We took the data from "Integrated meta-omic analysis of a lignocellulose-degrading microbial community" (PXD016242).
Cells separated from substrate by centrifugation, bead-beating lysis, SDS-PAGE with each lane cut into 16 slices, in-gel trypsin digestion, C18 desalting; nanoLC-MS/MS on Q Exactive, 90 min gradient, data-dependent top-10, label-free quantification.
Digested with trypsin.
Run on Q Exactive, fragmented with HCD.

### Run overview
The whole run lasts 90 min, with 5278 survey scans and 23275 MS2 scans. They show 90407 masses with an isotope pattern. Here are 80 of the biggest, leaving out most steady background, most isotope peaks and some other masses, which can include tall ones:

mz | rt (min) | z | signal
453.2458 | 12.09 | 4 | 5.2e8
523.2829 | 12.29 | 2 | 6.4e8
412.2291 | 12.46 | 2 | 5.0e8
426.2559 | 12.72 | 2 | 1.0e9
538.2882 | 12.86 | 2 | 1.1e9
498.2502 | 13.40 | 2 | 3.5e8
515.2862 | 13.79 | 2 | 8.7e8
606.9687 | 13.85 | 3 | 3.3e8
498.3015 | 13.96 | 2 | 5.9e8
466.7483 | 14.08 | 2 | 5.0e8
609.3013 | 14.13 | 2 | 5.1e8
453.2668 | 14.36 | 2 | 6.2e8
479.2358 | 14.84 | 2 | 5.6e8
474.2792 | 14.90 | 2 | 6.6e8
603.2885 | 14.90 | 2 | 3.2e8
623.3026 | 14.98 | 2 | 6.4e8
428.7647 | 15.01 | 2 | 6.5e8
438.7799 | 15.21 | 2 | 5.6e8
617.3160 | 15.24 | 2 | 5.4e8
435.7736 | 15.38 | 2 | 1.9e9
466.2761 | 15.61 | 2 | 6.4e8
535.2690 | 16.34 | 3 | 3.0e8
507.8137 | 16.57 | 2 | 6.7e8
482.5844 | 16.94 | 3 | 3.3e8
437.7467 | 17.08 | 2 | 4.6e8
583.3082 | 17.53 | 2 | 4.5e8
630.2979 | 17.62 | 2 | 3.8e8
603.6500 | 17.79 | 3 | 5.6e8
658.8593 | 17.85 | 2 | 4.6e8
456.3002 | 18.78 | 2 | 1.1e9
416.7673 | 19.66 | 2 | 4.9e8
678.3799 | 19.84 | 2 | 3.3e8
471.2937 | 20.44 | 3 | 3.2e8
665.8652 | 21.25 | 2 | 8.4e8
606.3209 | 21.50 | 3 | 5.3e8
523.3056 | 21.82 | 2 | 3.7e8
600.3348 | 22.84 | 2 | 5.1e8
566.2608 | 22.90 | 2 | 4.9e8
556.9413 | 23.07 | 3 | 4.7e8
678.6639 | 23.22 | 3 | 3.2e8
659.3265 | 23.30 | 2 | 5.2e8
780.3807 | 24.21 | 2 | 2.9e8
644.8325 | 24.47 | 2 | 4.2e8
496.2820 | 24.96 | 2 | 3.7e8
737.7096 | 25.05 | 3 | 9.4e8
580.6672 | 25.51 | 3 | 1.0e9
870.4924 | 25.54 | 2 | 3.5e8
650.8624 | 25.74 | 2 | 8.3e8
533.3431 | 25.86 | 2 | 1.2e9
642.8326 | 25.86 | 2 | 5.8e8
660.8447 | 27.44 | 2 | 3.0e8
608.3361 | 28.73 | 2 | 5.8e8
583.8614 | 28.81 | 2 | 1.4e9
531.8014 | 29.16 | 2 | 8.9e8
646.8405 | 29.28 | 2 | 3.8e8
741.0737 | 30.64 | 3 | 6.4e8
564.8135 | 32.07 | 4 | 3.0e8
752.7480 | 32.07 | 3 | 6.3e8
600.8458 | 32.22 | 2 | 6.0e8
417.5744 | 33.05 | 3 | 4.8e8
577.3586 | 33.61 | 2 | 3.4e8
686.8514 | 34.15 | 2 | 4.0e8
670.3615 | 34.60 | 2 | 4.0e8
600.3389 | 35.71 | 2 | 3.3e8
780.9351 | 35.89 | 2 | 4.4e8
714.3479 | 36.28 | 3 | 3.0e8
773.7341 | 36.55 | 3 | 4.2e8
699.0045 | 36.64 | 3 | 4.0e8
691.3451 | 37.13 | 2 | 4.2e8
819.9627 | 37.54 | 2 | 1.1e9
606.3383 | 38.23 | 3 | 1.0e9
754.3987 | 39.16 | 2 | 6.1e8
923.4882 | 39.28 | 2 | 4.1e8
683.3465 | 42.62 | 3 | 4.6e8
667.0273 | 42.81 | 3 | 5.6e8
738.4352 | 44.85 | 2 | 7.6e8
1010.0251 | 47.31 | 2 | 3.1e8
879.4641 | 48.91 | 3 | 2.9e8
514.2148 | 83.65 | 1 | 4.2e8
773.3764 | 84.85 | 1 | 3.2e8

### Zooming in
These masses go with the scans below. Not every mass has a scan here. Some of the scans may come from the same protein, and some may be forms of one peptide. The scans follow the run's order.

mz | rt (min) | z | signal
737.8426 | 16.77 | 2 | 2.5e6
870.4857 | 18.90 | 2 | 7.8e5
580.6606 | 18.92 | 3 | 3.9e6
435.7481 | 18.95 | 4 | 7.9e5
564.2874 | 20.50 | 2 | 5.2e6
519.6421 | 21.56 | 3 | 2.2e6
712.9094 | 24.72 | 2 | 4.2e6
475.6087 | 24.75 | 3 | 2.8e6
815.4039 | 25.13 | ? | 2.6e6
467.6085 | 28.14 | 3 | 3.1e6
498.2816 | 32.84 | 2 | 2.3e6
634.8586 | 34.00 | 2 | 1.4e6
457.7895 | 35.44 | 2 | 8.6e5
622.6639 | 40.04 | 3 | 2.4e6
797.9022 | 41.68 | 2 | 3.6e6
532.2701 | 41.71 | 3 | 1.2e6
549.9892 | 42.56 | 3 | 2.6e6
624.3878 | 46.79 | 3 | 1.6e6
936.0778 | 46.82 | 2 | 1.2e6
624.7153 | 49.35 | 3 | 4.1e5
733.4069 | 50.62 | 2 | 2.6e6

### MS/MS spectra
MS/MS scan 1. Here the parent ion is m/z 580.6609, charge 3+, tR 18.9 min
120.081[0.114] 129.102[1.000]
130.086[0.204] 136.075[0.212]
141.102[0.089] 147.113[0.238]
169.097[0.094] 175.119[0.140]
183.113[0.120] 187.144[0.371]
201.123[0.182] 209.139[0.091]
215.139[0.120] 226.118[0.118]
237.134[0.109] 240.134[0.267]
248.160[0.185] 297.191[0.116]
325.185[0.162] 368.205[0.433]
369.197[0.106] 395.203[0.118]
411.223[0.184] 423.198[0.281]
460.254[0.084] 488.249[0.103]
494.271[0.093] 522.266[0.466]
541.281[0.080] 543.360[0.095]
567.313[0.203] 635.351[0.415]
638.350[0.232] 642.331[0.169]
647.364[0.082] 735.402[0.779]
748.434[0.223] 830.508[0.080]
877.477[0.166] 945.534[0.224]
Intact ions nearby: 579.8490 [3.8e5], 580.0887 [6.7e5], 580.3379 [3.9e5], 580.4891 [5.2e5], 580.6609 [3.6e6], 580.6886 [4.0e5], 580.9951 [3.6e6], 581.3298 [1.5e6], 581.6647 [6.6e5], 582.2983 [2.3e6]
Marked peaks: y1-H2O 129.102; y1-NH3 130.086; imm. Y 136.075; PA-CO internal 141.102; y1 147.113; PA internal 169.097; HV-CO internal 209.139; PAG internal 226.118; HV internal 237.134; y2 248.160; KPA internal 297.191; PAGV internal 325.185; y7^2+ 368.205; a4 395.203; y3 411.223; b4 423.198; PAGVY internal 488.249; a5 494.271; b5 522.266; y5 567.313; b6 635.351; y6 638.350; y7 735.402; b7 748.434; b8 877.477
Suggested sequence: N[+0.9840]GLHVLIEKPAGVYTK
Estimated probability: 95%
Runners-up: none found
From: Oxidoreductase domain-containing protein (Cst_c15970, L7VSQ9, Thermoclostridium stercorarium)

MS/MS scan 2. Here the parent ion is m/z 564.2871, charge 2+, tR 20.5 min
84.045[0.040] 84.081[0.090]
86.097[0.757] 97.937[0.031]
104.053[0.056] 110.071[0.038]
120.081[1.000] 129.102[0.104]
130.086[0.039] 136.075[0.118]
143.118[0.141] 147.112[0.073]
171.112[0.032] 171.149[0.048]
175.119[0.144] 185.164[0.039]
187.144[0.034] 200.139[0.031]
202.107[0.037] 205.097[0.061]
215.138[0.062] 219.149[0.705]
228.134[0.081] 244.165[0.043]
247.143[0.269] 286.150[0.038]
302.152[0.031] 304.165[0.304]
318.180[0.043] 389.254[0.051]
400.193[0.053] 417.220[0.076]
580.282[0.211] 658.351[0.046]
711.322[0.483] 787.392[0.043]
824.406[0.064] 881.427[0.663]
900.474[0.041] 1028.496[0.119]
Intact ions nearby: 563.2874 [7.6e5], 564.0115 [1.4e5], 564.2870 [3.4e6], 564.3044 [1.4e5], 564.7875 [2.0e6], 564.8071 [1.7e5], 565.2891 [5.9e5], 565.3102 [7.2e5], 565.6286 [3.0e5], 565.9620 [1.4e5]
Marked peaks: imm. Q-NH3 84.045; imm. L/I 86.097; imm. M 104.053; imm. F 120.081; imm. Y 136.075; GI-CO internal 143.118; GI internal 171.112; y1 175.119; FG internal 205.097; a2 219.149; b2 247.143; GIM internal 302.152; b3 304.165; FGI internal 318.180; y3-NH3 400.193; y3 417.220; y4 580.282; y5 711.322; y6 824.406; y7 881.427; y8 1028.496
Suggested sequence: VFGIMYNQR
Estimated probability: 99%
Runners-up: none found
From: Oxidoreductase domain-containing protein (Cst_c15970, L7VSQ9, Thermoclostridium stercorarium)

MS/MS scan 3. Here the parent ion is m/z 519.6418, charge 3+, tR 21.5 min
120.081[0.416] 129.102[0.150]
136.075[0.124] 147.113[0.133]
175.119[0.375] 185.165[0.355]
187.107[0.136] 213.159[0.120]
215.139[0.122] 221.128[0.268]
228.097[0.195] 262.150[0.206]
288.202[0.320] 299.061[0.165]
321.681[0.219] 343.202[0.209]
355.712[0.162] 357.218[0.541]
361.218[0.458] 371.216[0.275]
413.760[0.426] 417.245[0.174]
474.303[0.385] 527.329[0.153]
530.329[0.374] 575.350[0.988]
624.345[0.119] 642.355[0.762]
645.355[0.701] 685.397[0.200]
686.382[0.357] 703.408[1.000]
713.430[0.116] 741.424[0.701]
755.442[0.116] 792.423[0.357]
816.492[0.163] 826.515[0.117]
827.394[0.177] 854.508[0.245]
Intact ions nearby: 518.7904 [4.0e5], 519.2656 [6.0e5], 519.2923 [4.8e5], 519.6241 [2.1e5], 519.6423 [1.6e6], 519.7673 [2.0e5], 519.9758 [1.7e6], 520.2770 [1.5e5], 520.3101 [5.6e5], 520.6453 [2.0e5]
Marked peaks: y1 175.119; VI-CO internal 185.165; VS internal 187.107; VI internal 213.159; TI internal 215.139; y2 262.150; b5^2+ 321.681; y3 361.218; b6^2+ 371.216; y4 474.303; b4 527.329; y5 575.350; b5-H2O 624.345; b5 642.355; y6-H2O 685.397; y6-NH3 686.382; y6 703.408; a6 713.430; b6 741.424; y7 816.492; a7 826.515; b7 854.508
Suggested sequence: RKLEDVIQTIVSR
Estimated probability: 99%
Runners-up: none found
From: Type II secretion system protein E (Cthe_1339, A3DF42, Acetivibrio thermocellus)

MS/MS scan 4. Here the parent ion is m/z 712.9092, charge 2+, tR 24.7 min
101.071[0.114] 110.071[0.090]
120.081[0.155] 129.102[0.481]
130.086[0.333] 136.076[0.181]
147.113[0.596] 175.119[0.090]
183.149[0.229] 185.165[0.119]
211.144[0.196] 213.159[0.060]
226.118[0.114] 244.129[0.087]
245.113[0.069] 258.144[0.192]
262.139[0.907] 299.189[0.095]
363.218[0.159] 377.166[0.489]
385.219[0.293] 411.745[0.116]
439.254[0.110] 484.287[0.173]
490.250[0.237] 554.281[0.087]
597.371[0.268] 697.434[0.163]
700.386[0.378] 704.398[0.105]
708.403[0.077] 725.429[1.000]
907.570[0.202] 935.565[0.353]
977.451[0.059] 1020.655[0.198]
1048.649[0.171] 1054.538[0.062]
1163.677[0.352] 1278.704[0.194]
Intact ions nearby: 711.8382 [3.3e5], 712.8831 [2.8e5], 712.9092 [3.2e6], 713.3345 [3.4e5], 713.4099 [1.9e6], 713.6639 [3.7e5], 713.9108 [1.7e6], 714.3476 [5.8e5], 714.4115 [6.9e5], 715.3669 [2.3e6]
Marked peaks: imm. Q 101.071; y1-H2O 129.102; y1-NH3 130.086; y1 147.113; PL-CO internal 183.149; VL-CO internal 185.165; PL internal 211.144; VL internal 213.159; QP internal 226.118; y2-H2O 244.129; y2-NH3 245.113; y2 262.139; b6^2+ 363.218; y3 377.166; b3 385.219; b7^2+ 411.745; PLID internal 439.254; b4 484.287; y4 490.250; PLIDD internal 554.281; b5 597.371; a6 697.434; y6 700.386; precursor-NH3^2+ 704.398; b6-NH3 708.403; b6 725.429; a8 907.570; b8 935.565; a9 1020.655; b9 1048.649; b10 1163.677; b11 1278.704
Suggested sequence: RLDVLQPLIDDK
Estimated probability: 99%
Runners-up: none found
From: Type II secretion system protein E (Cthe_1339, A3DF42, Acetivibrio thermocellus)

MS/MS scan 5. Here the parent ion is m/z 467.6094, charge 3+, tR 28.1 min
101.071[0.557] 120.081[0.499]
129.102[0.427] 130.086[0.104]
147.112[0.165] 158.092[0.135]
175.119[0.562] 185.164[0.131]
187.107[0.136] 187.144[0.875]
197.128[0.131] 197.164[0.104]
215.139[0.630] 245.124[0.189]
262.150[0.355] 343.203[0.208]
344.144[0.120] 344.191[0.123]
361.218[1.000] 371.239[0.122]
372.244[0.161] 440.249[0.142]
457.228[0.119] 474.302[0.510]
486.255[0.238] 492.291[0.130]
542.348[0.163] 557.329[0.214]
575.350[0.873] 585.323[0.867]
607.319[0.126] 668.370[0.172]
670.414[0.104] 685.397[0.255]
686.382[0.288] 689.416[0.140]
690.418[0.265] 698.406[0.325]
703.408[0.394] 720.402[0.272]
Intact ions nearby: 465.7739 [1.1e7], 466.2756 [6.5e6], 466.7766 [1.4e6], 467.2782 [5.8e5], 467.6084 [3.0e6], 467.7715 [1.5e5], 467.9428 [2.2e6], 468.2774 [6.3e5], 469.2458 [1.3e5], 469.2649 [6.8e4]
Compared with scan 3, the neutral mass is about 156.10 Da lighter. Recurring here: that scan's y1, y2, y3, y4, y5 and y6. Shifted by that mass: that scan's b5 to 486.255 (b4 here), b6 to 585.323 (b5 here), b7 to 698.406 (b6 here).
Marked peaks: imm. Q 101.071; y1-NH3 158.092; y1 175.119; VS internal 187.107; TI-CO internal 187.144; TI-H2O internal 197.128; TI internal 215.139; y2-NH3 245.124; y2 262.150; EDV internal 344.144; y3-NH3 344.191; y3 361.218; LEDV internal 457.228; y4 474.302; b4 486.255; a5 557.329; y5 575.350; b5 585.323; a6 670.414; y6-H2O 685.397; y6-NH3 686.382; b6 698.406; y6 703.408
Suggested sequence: KLEDVIQTIVSR
Estimated probability: 99%
Runners-up: none found
From: Type II secretion system protein E (Cthe_1339, A3DF42, Acetivibrio thermocellus)

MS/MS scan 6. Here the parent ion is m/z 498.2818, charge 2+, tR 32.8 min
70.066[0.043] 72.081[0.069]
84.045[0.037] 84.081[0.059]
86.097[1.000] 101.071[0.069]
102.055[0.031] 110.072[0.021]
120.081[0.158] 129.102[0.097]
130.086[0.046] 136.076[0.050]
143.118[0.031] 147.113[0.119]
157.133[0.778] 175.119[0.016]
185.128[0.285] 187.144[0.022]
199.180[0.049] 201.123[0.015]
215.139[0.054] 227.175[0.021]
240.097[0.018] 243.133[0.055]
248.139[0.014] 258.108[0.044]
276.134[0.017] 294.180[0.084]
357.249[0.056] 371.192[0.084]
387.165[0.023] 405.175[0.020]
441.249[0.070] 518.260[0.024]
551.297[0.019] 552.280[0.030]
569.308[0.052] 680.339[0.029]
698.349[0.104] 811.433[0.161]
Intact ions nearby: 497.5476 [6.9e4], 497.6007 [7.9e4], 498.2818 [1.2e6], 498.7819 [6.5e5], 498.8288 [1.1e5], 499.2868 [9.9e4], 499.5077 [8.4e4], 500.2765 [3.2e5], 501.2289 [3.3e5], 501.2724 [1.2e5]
Marked peaks: imm. E-H2O 84.045; imm. K-NH3 84.081; imm. L/I 86.097; imm. Q 101.071; imm. E 102.055; imm. F 120.081; y1-H2O 129.102; y1-NH3 130.086; y1 147.113; a2 157.133; b2 185.128; LL-CO internal 199.180; LE-CO internal 215.139; LL internal 227.175; EQ-H2O internal 240.097; LE internal 243.133; QF-CO internal 248.139; EQ internal 258.108; QF internal 276.134; y2 294.180; LEQ internal 371.192; EQF-H2O internal 387.165; EQF internal 405.175; y3 441.249; LEQF internal 518.260; y4-H2O 551.297; y4-NH3 552.280; y4 569.308; y5-H2O 680.339; y5 698.349; y6 811.433
Suggested sequence: ALLEQFFK
Estimated probability: 99%
Runners-up: none found
From: Lipoprotein (Cthe_1098, A3DEF1, Acetivibrio thermocellus)

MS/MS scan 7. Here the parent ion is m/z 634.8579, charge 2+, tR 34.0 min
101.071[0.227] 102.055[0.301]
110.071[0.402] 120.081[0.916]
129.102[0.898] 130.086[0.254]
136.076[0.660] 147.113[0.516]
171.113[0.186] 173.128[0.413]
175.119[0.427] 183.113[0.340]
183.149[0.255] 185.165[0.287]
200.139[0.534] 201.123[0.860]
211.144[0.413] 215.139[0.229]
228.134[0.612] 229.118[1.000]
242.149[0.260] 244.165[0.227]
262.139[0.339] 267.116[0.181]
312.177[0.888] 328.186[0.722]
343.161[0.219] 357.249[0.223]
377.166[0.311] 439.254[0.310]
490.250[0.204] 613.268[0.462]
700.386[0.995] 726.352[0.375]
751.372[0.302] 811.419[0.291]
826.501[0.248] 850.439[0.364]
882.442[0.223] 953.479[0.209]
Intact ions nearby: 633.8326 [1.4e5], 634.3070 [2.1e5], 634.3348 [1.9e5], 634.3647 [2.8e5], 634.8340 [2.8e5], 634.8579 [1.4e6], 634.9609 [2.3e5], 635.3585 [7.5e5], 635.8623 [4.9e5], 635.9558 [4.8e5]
Against scan 4, this peptide measures about 156.10 Da lighter. The peaks in common include that scan's y1, y2, y3, y4 and y6. Shifted by that mass: scan 4's b3 to 229.118 (b2 here), b4 to 328.186 (b3 here).
Marked peaks: imm. Q 101.071; y1-H2O 129.102; y1-NH3 130.086; y1 147.113; a2 201.123; b2 229.118; y2 262.139; b3 328.186; y3 377.166; PLID internal 439.254; y4 490.250; y6 700.386; y7-NH3 811.419
Suggested sequence: LDVLQPLIDDK
Estimated probability: 99%
Runners-up: none found
From: Type II secretion system protein E (Cthe_1339, A3DF42, Acetivibrio thermocellus)

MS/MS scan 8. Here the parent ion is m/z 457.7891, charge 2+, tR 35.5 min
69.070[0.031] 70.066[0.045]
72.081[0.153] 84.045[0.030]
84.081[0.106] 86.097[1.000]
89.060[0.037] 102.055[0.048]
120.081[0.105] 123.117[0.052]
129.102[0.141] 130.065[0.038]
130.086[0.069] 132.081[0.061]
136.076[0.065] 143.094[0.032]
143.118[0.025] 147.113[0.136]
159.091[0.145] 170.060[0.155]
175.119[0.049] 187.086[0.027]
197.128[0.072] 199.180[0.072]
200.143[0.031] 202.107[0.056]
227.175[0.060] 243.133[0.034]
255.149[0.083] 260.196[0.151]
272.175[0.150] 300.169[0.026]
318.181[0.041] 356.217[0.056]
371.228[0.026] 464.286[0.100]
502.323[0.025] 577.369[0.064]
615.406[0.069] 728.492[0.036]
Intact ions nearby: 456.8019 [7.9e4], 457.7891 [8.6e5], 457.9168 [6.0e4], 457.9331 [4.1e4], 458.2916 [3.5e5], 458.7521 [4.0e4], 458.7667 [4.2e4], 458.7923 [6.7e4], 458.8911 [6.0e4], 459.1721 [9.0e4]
Marked peaks: imm. E-H2O 84.045; imm. K-NH3 84.081; imm. L/I 86.097; imm. E 102.055; y1-H2O 129.102; y1-NH3 130.086; y1 147.113; imm. W 159.091; II-CO internal 199.180; II internal 227.175; LE internal 243.133; y2 260.196; a2 272.175; b2 300.169; ILE internal 356.217; y3-H2O 371.228; y4 502.323; y5 615.406; y6 728.492
Suggested sequence: WIILELK
Estimated probability: 99%
Runners-up: none found
From: GTPase Obg (obg, L7VM06, Thermoclostridium stercorarium)

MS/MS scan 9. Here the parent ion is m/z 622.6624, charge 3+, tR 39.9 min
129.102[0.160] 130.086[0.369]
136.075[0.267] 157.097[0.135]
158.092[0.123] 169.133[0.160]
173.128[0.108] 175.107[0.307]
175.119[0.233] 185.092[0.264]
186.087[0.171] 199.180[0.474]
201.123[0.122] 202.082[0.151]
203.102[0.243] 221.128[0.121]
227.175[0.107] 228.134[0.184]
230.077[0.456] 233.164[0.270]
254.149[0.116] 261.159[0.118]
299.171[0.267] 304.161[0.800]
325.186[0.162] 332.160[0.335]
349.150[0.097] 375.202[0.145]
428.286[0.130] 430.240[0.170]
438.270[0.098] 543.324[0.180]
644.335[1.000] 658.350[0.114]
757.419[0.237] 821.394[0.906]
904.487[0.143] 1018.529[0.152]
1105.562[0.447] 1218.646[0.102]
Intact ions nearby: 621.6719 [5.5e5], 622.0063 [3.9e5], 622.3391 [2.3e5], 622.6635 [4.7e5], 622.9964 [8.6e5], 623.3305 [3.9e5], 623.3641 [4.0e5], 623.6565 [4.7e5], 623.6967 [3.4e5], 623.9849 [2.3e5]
Marked peaks: y1-NH3 158.092; LS-CO internal 173.128; a2 175.107; y1 175.119; b2-H2O 185.092; NA internal 186.087; LS internal 201.123; SN internal 202.082; b2 203.102; LN internal 228.134; FL-CO internal 233.164; FL internal 261.159; LNA internal 299.171; y2 304.161; b3-H2O 332.160; SNF internal 349.150; FLN internal 375.202; y5 644.335; y6 757.419; y7 904.487; y8 1018.529; y9 1105.562; y10 1218.646
Suggested sequence: TTFLNALSNFIPKDER
Estimated probability: 99%
Runners-up: none found
From: Type II secretion system protein E (Cthe_1339, A3DF42, Acetivibrio thermocellus)

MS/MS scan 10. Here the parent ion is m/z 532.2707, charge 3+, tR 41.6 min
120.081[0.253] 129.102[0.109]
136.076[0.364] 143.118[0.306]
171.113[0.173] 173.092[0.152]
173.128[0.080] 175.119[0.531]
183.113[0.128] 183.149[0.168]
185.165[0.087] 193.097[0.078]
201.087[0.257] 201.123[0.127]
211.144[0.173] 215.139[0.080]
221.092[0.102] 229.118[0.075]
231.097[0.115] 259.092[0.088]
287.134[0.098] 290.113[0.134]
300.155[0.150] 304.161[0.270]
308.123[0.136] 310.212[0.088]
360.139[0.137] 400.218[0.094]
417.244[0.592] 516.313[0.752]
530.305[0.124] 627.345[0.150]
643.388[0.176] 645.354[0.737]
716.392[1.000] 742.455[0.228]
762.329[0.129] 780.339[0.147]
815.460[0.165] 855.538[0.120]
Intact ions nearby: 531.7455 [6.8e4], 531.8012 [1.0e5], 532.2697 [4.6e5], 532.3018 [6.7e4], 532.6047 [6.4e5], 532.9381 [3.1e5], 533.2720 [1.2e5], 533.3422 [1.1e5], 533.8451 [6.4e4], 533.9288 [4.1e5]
Marked peaks: imm. Y 136.076; VA-CO internal 143.118; VA internal 171.113; AE-CO internal 173.092; SI-CO internal 173.128; y1 175.119; SI-H2O internal 183.113; a2 193.097; AE internal 201.087; SI internal 201.123; IT internal 215.139; b2 221.092; EV internal 229.118; TE internal 231.097; EE internal 259.092; y2-NH3 287.134; b3-H2O 290.113; EVA internal 300.155; y2 304.161; b3 308.123; TEE internal 360.139; y3-NH3 400.218; y3 417.244; y4 516.313; y5-H2O 627.345; y5 645.354; y6 716.392; b7-H2O 762.329; b7 780.339; y7 815.460
Suggested sequence: YGSITEEVAEVLER
Estimated probability: 99%
Runners-up: none found
From: Type II secretion system protein E (Cthe_1339, A3DF42, Acetivibrio thermocellus)

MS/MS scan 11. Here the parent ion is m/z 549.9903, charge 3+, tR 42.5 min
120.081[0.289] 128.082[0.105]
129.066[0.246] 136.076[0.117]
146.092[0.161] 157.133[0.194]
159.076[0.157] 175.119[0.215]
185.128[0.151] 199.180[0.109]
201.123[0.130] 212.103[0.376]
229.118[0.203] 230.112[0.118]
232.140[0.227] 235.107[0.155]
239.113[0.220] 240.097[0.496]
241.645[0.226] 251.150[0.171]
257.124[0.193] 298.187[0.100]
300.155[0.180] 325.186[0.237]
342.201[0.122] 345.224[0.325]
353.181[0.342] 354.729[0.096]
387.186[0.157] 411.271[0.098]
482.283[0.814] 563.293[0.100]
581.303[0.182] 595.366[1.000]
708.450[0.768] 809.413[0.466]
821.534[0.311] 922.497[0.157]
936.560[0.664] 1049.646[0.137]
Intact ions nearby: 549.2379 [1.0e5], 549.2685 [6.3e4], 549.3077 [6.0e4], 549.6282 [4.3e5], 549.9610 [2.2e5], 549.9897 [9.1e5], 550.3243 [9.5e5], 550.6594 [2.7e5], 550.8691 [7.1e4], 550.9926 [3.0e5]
Marked peaks: IA-CO internal 157.133; AS internal 159.076; y1 175.119; IA internal 185.128; ID-CO internal 201.123; ASA-H2O internal 212.103; ID internal 229.118; ASA internal 230.112; y2 232.140; b2-H2O 239.113; b2-NH3 240.097; y4^2+ 241.645; IH internal 251.150; b2 257.124; y5^2+ 298.187; AID internal 300.155; IDI internal 342.201; y3 345.224; b3-NH3 353.181; y6^2+ 354.729; SAID internal 387.186; y7^2+ 411.271; y4 482.283; b6-H2O 581.303; y5 595.366; y6 708.450; b8-H2O 809.413; y7 821.534; b9-H2O 922.497; y8 936.560; y9 1049.646
Suggested sequence: QQIASAIDIIIHLGR
Estimated probability: 99%
Runners-up: none found
From: Type II secretion system protein E (Cthe_1339, A3DF42, Acetivibrio thermocellus)

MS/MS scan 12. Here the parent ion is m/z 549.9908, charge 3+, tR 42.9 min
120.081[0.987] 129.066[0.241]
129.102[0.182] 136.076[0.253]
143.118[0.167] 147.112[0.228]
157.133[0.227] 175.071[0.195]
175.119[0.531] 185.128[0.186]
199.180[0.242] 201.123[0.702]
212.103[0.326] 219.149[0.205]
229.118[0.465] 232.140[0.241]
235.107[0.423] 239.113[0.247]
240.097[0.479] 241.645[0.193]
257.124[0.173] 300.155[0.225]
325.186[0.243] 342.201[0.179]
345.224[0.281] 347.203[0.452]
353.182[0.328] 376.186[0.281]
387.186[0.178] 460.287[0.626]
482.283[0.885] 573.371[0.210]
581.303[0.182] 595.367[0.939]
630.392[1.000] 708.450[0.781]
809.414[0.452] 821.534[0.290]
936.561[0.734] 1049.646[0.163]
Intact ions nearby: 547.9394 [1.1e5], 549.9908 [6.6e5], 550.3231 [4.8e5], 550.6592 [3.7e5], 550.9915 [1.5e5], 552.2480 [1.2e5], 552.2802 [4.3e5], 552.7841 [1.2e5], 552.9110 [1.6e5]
The same precursor as scan 11 and at about the same time. The peaks in common include that scan's y3, y4, y4^2+, y5, y6, y7, y8 and y9.
Marked peaks: IA-CO internal 157.133; y1 175.119; IA internal 185.128; ID-CO internal 201.123; ID internal 229.118; y2 232.140; b2-H2O 239.113; b2-NH3 240.097; y4^2+ 241.645; b2 257.124; AID internal 300.155; IDI internal 342.201; y3 345.224; b3-NH3 353.182; SAID internal 387.186; y4 482.283; b6-H2O 581.303; y5 595.367; y6 708.450; b8-H2O 809.414; y7 821.534; y8 936.561; y9 1049.646
Suggested sequence: QQIASAIDIIIHLGR
Estimated probability: 99%
Runners-up: none found
From: Type II secretion system protein E (Cthe_1339, A3DF42, Acetivibrio thermocellus)

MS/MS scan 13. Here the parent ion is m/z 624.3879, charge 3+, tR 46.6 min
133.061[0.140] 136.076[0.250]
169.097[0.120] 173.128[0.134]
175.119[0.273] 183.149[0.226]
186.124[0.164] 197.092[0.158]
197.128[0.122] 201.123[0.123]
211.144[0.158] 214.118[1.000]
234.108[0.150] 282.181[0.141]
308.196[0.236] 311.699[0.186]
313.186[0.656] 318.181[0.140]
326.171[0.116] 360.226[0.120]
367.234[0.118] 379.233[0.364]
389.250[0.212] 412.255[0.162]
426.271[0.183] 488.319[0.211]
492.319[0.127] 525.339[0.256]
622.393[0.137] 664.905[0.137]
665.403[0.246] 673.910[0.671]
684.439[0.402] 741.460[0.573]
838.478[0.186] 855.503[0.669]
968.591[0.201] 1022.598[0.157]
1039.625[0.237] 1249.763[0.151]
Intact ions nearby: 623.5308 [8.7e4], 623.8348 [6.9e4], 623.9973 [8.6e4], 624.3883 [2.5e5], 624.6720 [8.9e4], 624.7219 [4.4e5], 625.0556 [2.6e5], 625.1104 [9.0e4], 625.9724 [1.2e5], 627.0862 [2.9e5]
Marked peaks: VT-CO internal 173.128; y1 175.119; LP-CO internal 183.149; a2 186.124; b2-NH3 197.092; PV internal 197.128; VT internal 201.123; LP internal 211.144; b2 214.118; PIA internal 282.181; LPP internal 308.196; b3 313.186; PPIA internal 379.233; y3 389.250; b4 412.255; NVVL internal 426.271; y4 488.319; PPIAL internal 492.319; b5 525.339; b6 622.393; y13-H2O^2+ 664.905; y13-NH3^2+ 665.403; y13^2+ 673.910; y6 684.439; y7 741.460; y8-NH3 838.478; y8 855.503; y9 968.591; y10-NH3 1022.598; y10 1039.625; y12 1249.763
Suggested sequence: VNVVLPPIALNGPVVTIR
Estimated probability: 99%
Runners-up: none found
From: Type II secretion system protein E (Cthe_1339, A3DF42, Acetivibrio thermocellus)

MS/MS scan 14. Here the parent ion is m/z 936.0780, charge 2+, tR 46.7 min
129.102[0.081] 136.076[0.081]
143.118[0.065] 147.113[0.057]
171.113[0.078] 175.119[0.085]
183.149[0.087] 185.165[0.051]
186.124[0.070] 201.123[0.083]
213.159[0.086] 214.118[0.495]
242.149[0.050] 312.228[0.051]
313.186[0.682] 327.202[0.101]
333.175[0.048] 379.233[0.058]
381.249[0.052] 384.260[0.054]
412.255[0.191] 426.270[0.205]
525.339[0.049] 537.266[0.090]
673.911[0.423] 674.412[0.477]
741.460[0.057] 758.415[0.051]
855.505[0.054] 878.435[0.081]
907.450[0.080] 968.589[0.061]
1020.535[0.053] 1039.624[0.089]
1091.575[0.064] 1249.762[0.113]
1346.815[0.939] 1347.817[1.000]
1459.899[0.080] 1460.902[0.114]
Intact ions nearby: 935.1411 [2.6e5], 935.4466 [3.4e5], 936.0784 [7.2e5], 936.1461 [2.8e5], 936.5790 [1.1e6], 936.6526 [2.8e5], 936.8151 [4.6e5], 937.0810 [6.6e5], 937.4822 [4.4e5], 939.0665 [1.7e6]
Same neutral mass as scan 13, in a different charge state and at about the same time. Shared peaks include that scan's b5, y1, y7, y8, y9, y10, y12 and y13^2+.
Marked peaks: y1 175.119; VL-CO internal 185.165; a2 186.124; VT internal 201.123; VL internal 213.159; b2 214.118; VVL internal 312.228; b3 313.186; PPIA internal 379.233; a4 384.260; b4 412.255; NVVL internal 426.270; b5 525.339; y13^2+ 673.911; y13^2+ M+1 674.412; y7 741.460; y8 855.505; y9 968.589; y10 1039.624; y12 1249.762; y13 1346.815; y13 M+1 1347.817; y14 1459.899; y14 M+1 1460.902
Suggested sequence: VNVVLPPIALNGPVVTIR
Estimated probability: 99%
Runners-up: none found
From: Type II secretion system protein E (Cthe_1339, A3DF42, Acetivibrio thermocellus)

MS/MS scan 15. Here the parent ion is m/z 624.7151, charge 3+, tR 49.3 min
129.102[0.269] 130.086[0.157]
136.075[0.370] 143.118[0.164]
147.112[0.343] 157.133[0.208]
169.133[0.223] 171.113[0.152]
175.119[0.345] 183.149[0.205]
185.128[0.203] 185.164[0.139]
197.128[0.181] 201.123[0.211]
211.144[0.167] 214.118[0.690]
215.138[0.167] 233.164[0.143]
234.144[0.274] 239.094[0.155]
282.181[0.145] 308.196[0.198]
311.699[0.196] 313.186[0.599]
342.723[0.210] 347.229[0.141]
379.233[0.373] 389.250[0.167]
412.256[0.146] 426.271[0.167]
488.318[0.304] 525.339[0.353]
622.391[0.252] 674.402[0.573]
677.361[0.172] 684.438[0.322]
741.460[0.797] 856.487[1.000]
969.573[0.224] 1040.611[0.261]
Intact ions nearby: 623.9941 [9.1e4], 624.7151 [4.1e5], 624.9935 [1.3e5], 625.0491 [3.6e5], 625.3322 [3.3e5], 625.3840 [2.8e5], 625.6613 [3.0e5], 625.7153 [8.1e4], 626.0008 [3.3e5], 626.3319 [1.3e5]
Relative to scan 13, the neutral mass is about 0.98 Da heavier. Shared peaks include that scan's b4, b5, b6, y1, y3, y4, y6 and y7. Moved by the same mass, divided by the ion's charge: scan 13's y8 to 856.487, y9 to 969.573, y10 to 1040.611, y13^2+ to 674.402.
Marked peaks: IA-CO internal 157.133; PV-CO internal 169.133; y1 175.119; LP-CO internal 183.149; IA internal 185.128; PV internal 197.128; VT internal 201.123; LP internal 211.144; b2 214.118; TI internal 215.138; PIA internal 282.181; LPP internal 308.196; b3 313.186; y6^2+ 342.723; PPIA internal 379.233; y3 389.250; b4 412.256; NVVL internal 426.271; y4 488.318; b5 525.339; b6 622.391; y13^2+ 674.402; y6 684.438; y7 741.460; y8 856.487; y9 969.573; y10 1040.611
Suggested sequence: VNVVLPPIALN[+0.9840]GPVVTIR
Estimated probability: 99%
Runners-up: none found
From: Type II secretion system protein E (Cthe_1339, A3DF42, Acetivibrio thermocellus)

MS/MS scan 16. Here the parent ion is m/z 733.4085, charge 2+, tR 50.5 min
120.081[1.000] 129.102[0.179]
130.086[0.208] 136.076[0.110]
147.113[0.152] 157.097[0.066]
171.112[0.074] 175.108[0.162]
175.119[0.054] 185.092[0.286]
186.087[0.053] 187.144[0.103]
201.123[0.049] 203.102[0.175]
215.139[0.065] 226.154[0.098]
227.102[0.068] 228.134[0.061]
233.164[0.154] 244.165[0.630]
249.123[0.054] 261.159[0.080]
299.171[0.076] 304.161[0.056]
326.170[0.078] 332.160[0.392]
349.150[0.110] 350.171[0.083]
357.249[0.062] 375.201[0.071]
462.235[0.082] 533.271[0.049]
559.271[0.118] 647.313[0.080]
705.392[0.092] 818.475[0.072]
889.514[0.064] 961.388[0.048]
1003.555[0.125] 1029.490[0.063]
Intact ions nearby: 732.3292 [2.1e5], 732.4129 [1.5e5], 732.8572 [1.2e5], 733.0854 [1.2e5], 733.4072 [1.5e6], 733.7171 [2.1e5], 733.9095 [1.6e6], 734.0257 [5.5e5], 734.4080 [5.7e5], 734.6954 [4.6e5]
Relative to scan 9, this peptide measures about 400.16 Da lighter. Shared peaks include that scan's b2. Shifted by that mass: that scan's y5 to 244.165 (y2 here), y6 to 357.249 (y3 here), y9 to 705.392 (y6 here), y10 to 818.475 (y7 here).
Marked peaks: imm. F 120.081; y1-H2O 129.102; y1-NH3 130.086; y1 147.113; a2 175.108; b2-H2O 185.092; NA internal 186.087; LS internal 201.123; b2 203.102; y2-H2O 226.154; LN internal 228.134; FL-CO internal 233.164; y2 244.165; TF internal 249.123; FL internal 261.159; LNA internal 299.171; b3-H2O 332.160; SNF internal 349.150; b3 350.171; y3 357.249; FLN internal 375.201; LSNF internal 462.235; y6 705.392; y7 818.475; y8 889.514; y9 1003.555
Suggested sequence: TTFLNALSNFIPK
Estimated probability: 99%
Runners-up: none found
From: Type II secretion system protein E (Cthe_1339, A3DF42, Acetivibrio thermocellus)

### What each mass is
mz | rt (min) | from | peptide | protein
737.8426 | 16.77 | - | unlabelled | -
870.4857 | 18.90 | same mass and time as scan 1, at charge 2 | N[+0.9840]GLHVLIEKPAGVYTK | Oxidoreductase domain-containing protein (L7VSQ9)
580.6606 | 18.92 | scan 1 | N[+0.9840]GLHVLIEKPAGVYTK | Oxidoreductase domain-containing protein (L7VSQ9)
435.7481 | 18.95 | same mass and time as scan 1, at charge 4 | N[+0.9840]GLHVLIEKPAGVYTK | Oxidoreductase domain-containing protein (L7VSQ9)
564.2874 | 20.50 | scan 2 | VFGIMYNQR | Oxidoreductase domain-containing protein (L7VSQ9)
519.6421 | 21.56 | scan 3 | RKLEDVIQTIVSR | Type II secretion system protein E (A3DF42)
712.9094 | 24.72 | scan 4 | RLDVLQPLIDDK | Type II secretion system protein E (A3DF42)
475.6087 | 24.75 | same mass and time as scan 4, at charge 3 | RLDVLQPLIDDK | Type II secretion system protein E (A3DF42)
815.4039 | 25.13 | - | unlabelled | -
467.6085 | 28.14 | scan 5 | KLEDVIQTIVSR | Type II secretion system protein E (A3DF42)
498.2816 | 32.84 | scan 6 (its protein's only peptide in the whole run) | ALLEQFFK | Lipoprotein (A3DEF1) (rests on one peptide)
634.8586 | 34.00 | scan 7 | LDVLQPLIDDK | Type II secretion system protein E (A3DF42)
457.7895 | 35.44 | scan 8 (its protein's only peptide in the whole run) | WIILELK | obg (rests on one peptide)
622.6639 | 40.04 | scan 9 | TTFLNALSNFIPKDER | Type II secretion system protein E (A3DF42)
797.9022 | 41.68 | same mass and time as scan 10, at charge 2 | YGSITEEVAEVLER | Type II secretion system protein E (A3DF42)
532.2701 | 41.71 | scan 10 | YGSITEEVAEVLER | Type II secretion system protein E (A3DF42)
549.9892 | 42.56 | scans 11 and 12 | QQIASAIDIIIHLGR | Type II secretion system protein E (A3DF42)
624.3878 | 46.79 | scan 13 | VNVVLPPIALNGPVVTIR | Type II secretion system protein E (A3DF42)
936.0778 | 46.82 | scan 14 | VNVVLPPIALNGPVVTIR | Type II secretion system protein E (A3DF42)
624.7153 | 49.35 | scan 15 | VNVVLPPIALN[+0.9840]GPVVTIR | Type II secretion system protein E (A3DF42)
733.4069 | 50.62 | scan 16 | TTFLNALSNFIPK | Type II secretion system protein E (A3DF42)

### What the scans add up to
- Scans 1 and 2: 2 peptides of Oxidoreductase domain-containing protein (Cst_c15970, L7VSQ9, Thermoclostridium stercorarium). These scans cover residues 90-105 and 120-128 of its 369 residues.
- Scans 3, 4, 5, 7, 9, 10, 11, 12, 13, 14, 15 and 16: 9 peptides of Type II secretion system protein E (Cthe_1339, A3DF42, Acetivibrio thermocellus). These scans cover residues 67-78, 110-122, 144-161, 176-189, 208-223 and 331-345 of its 412 residues.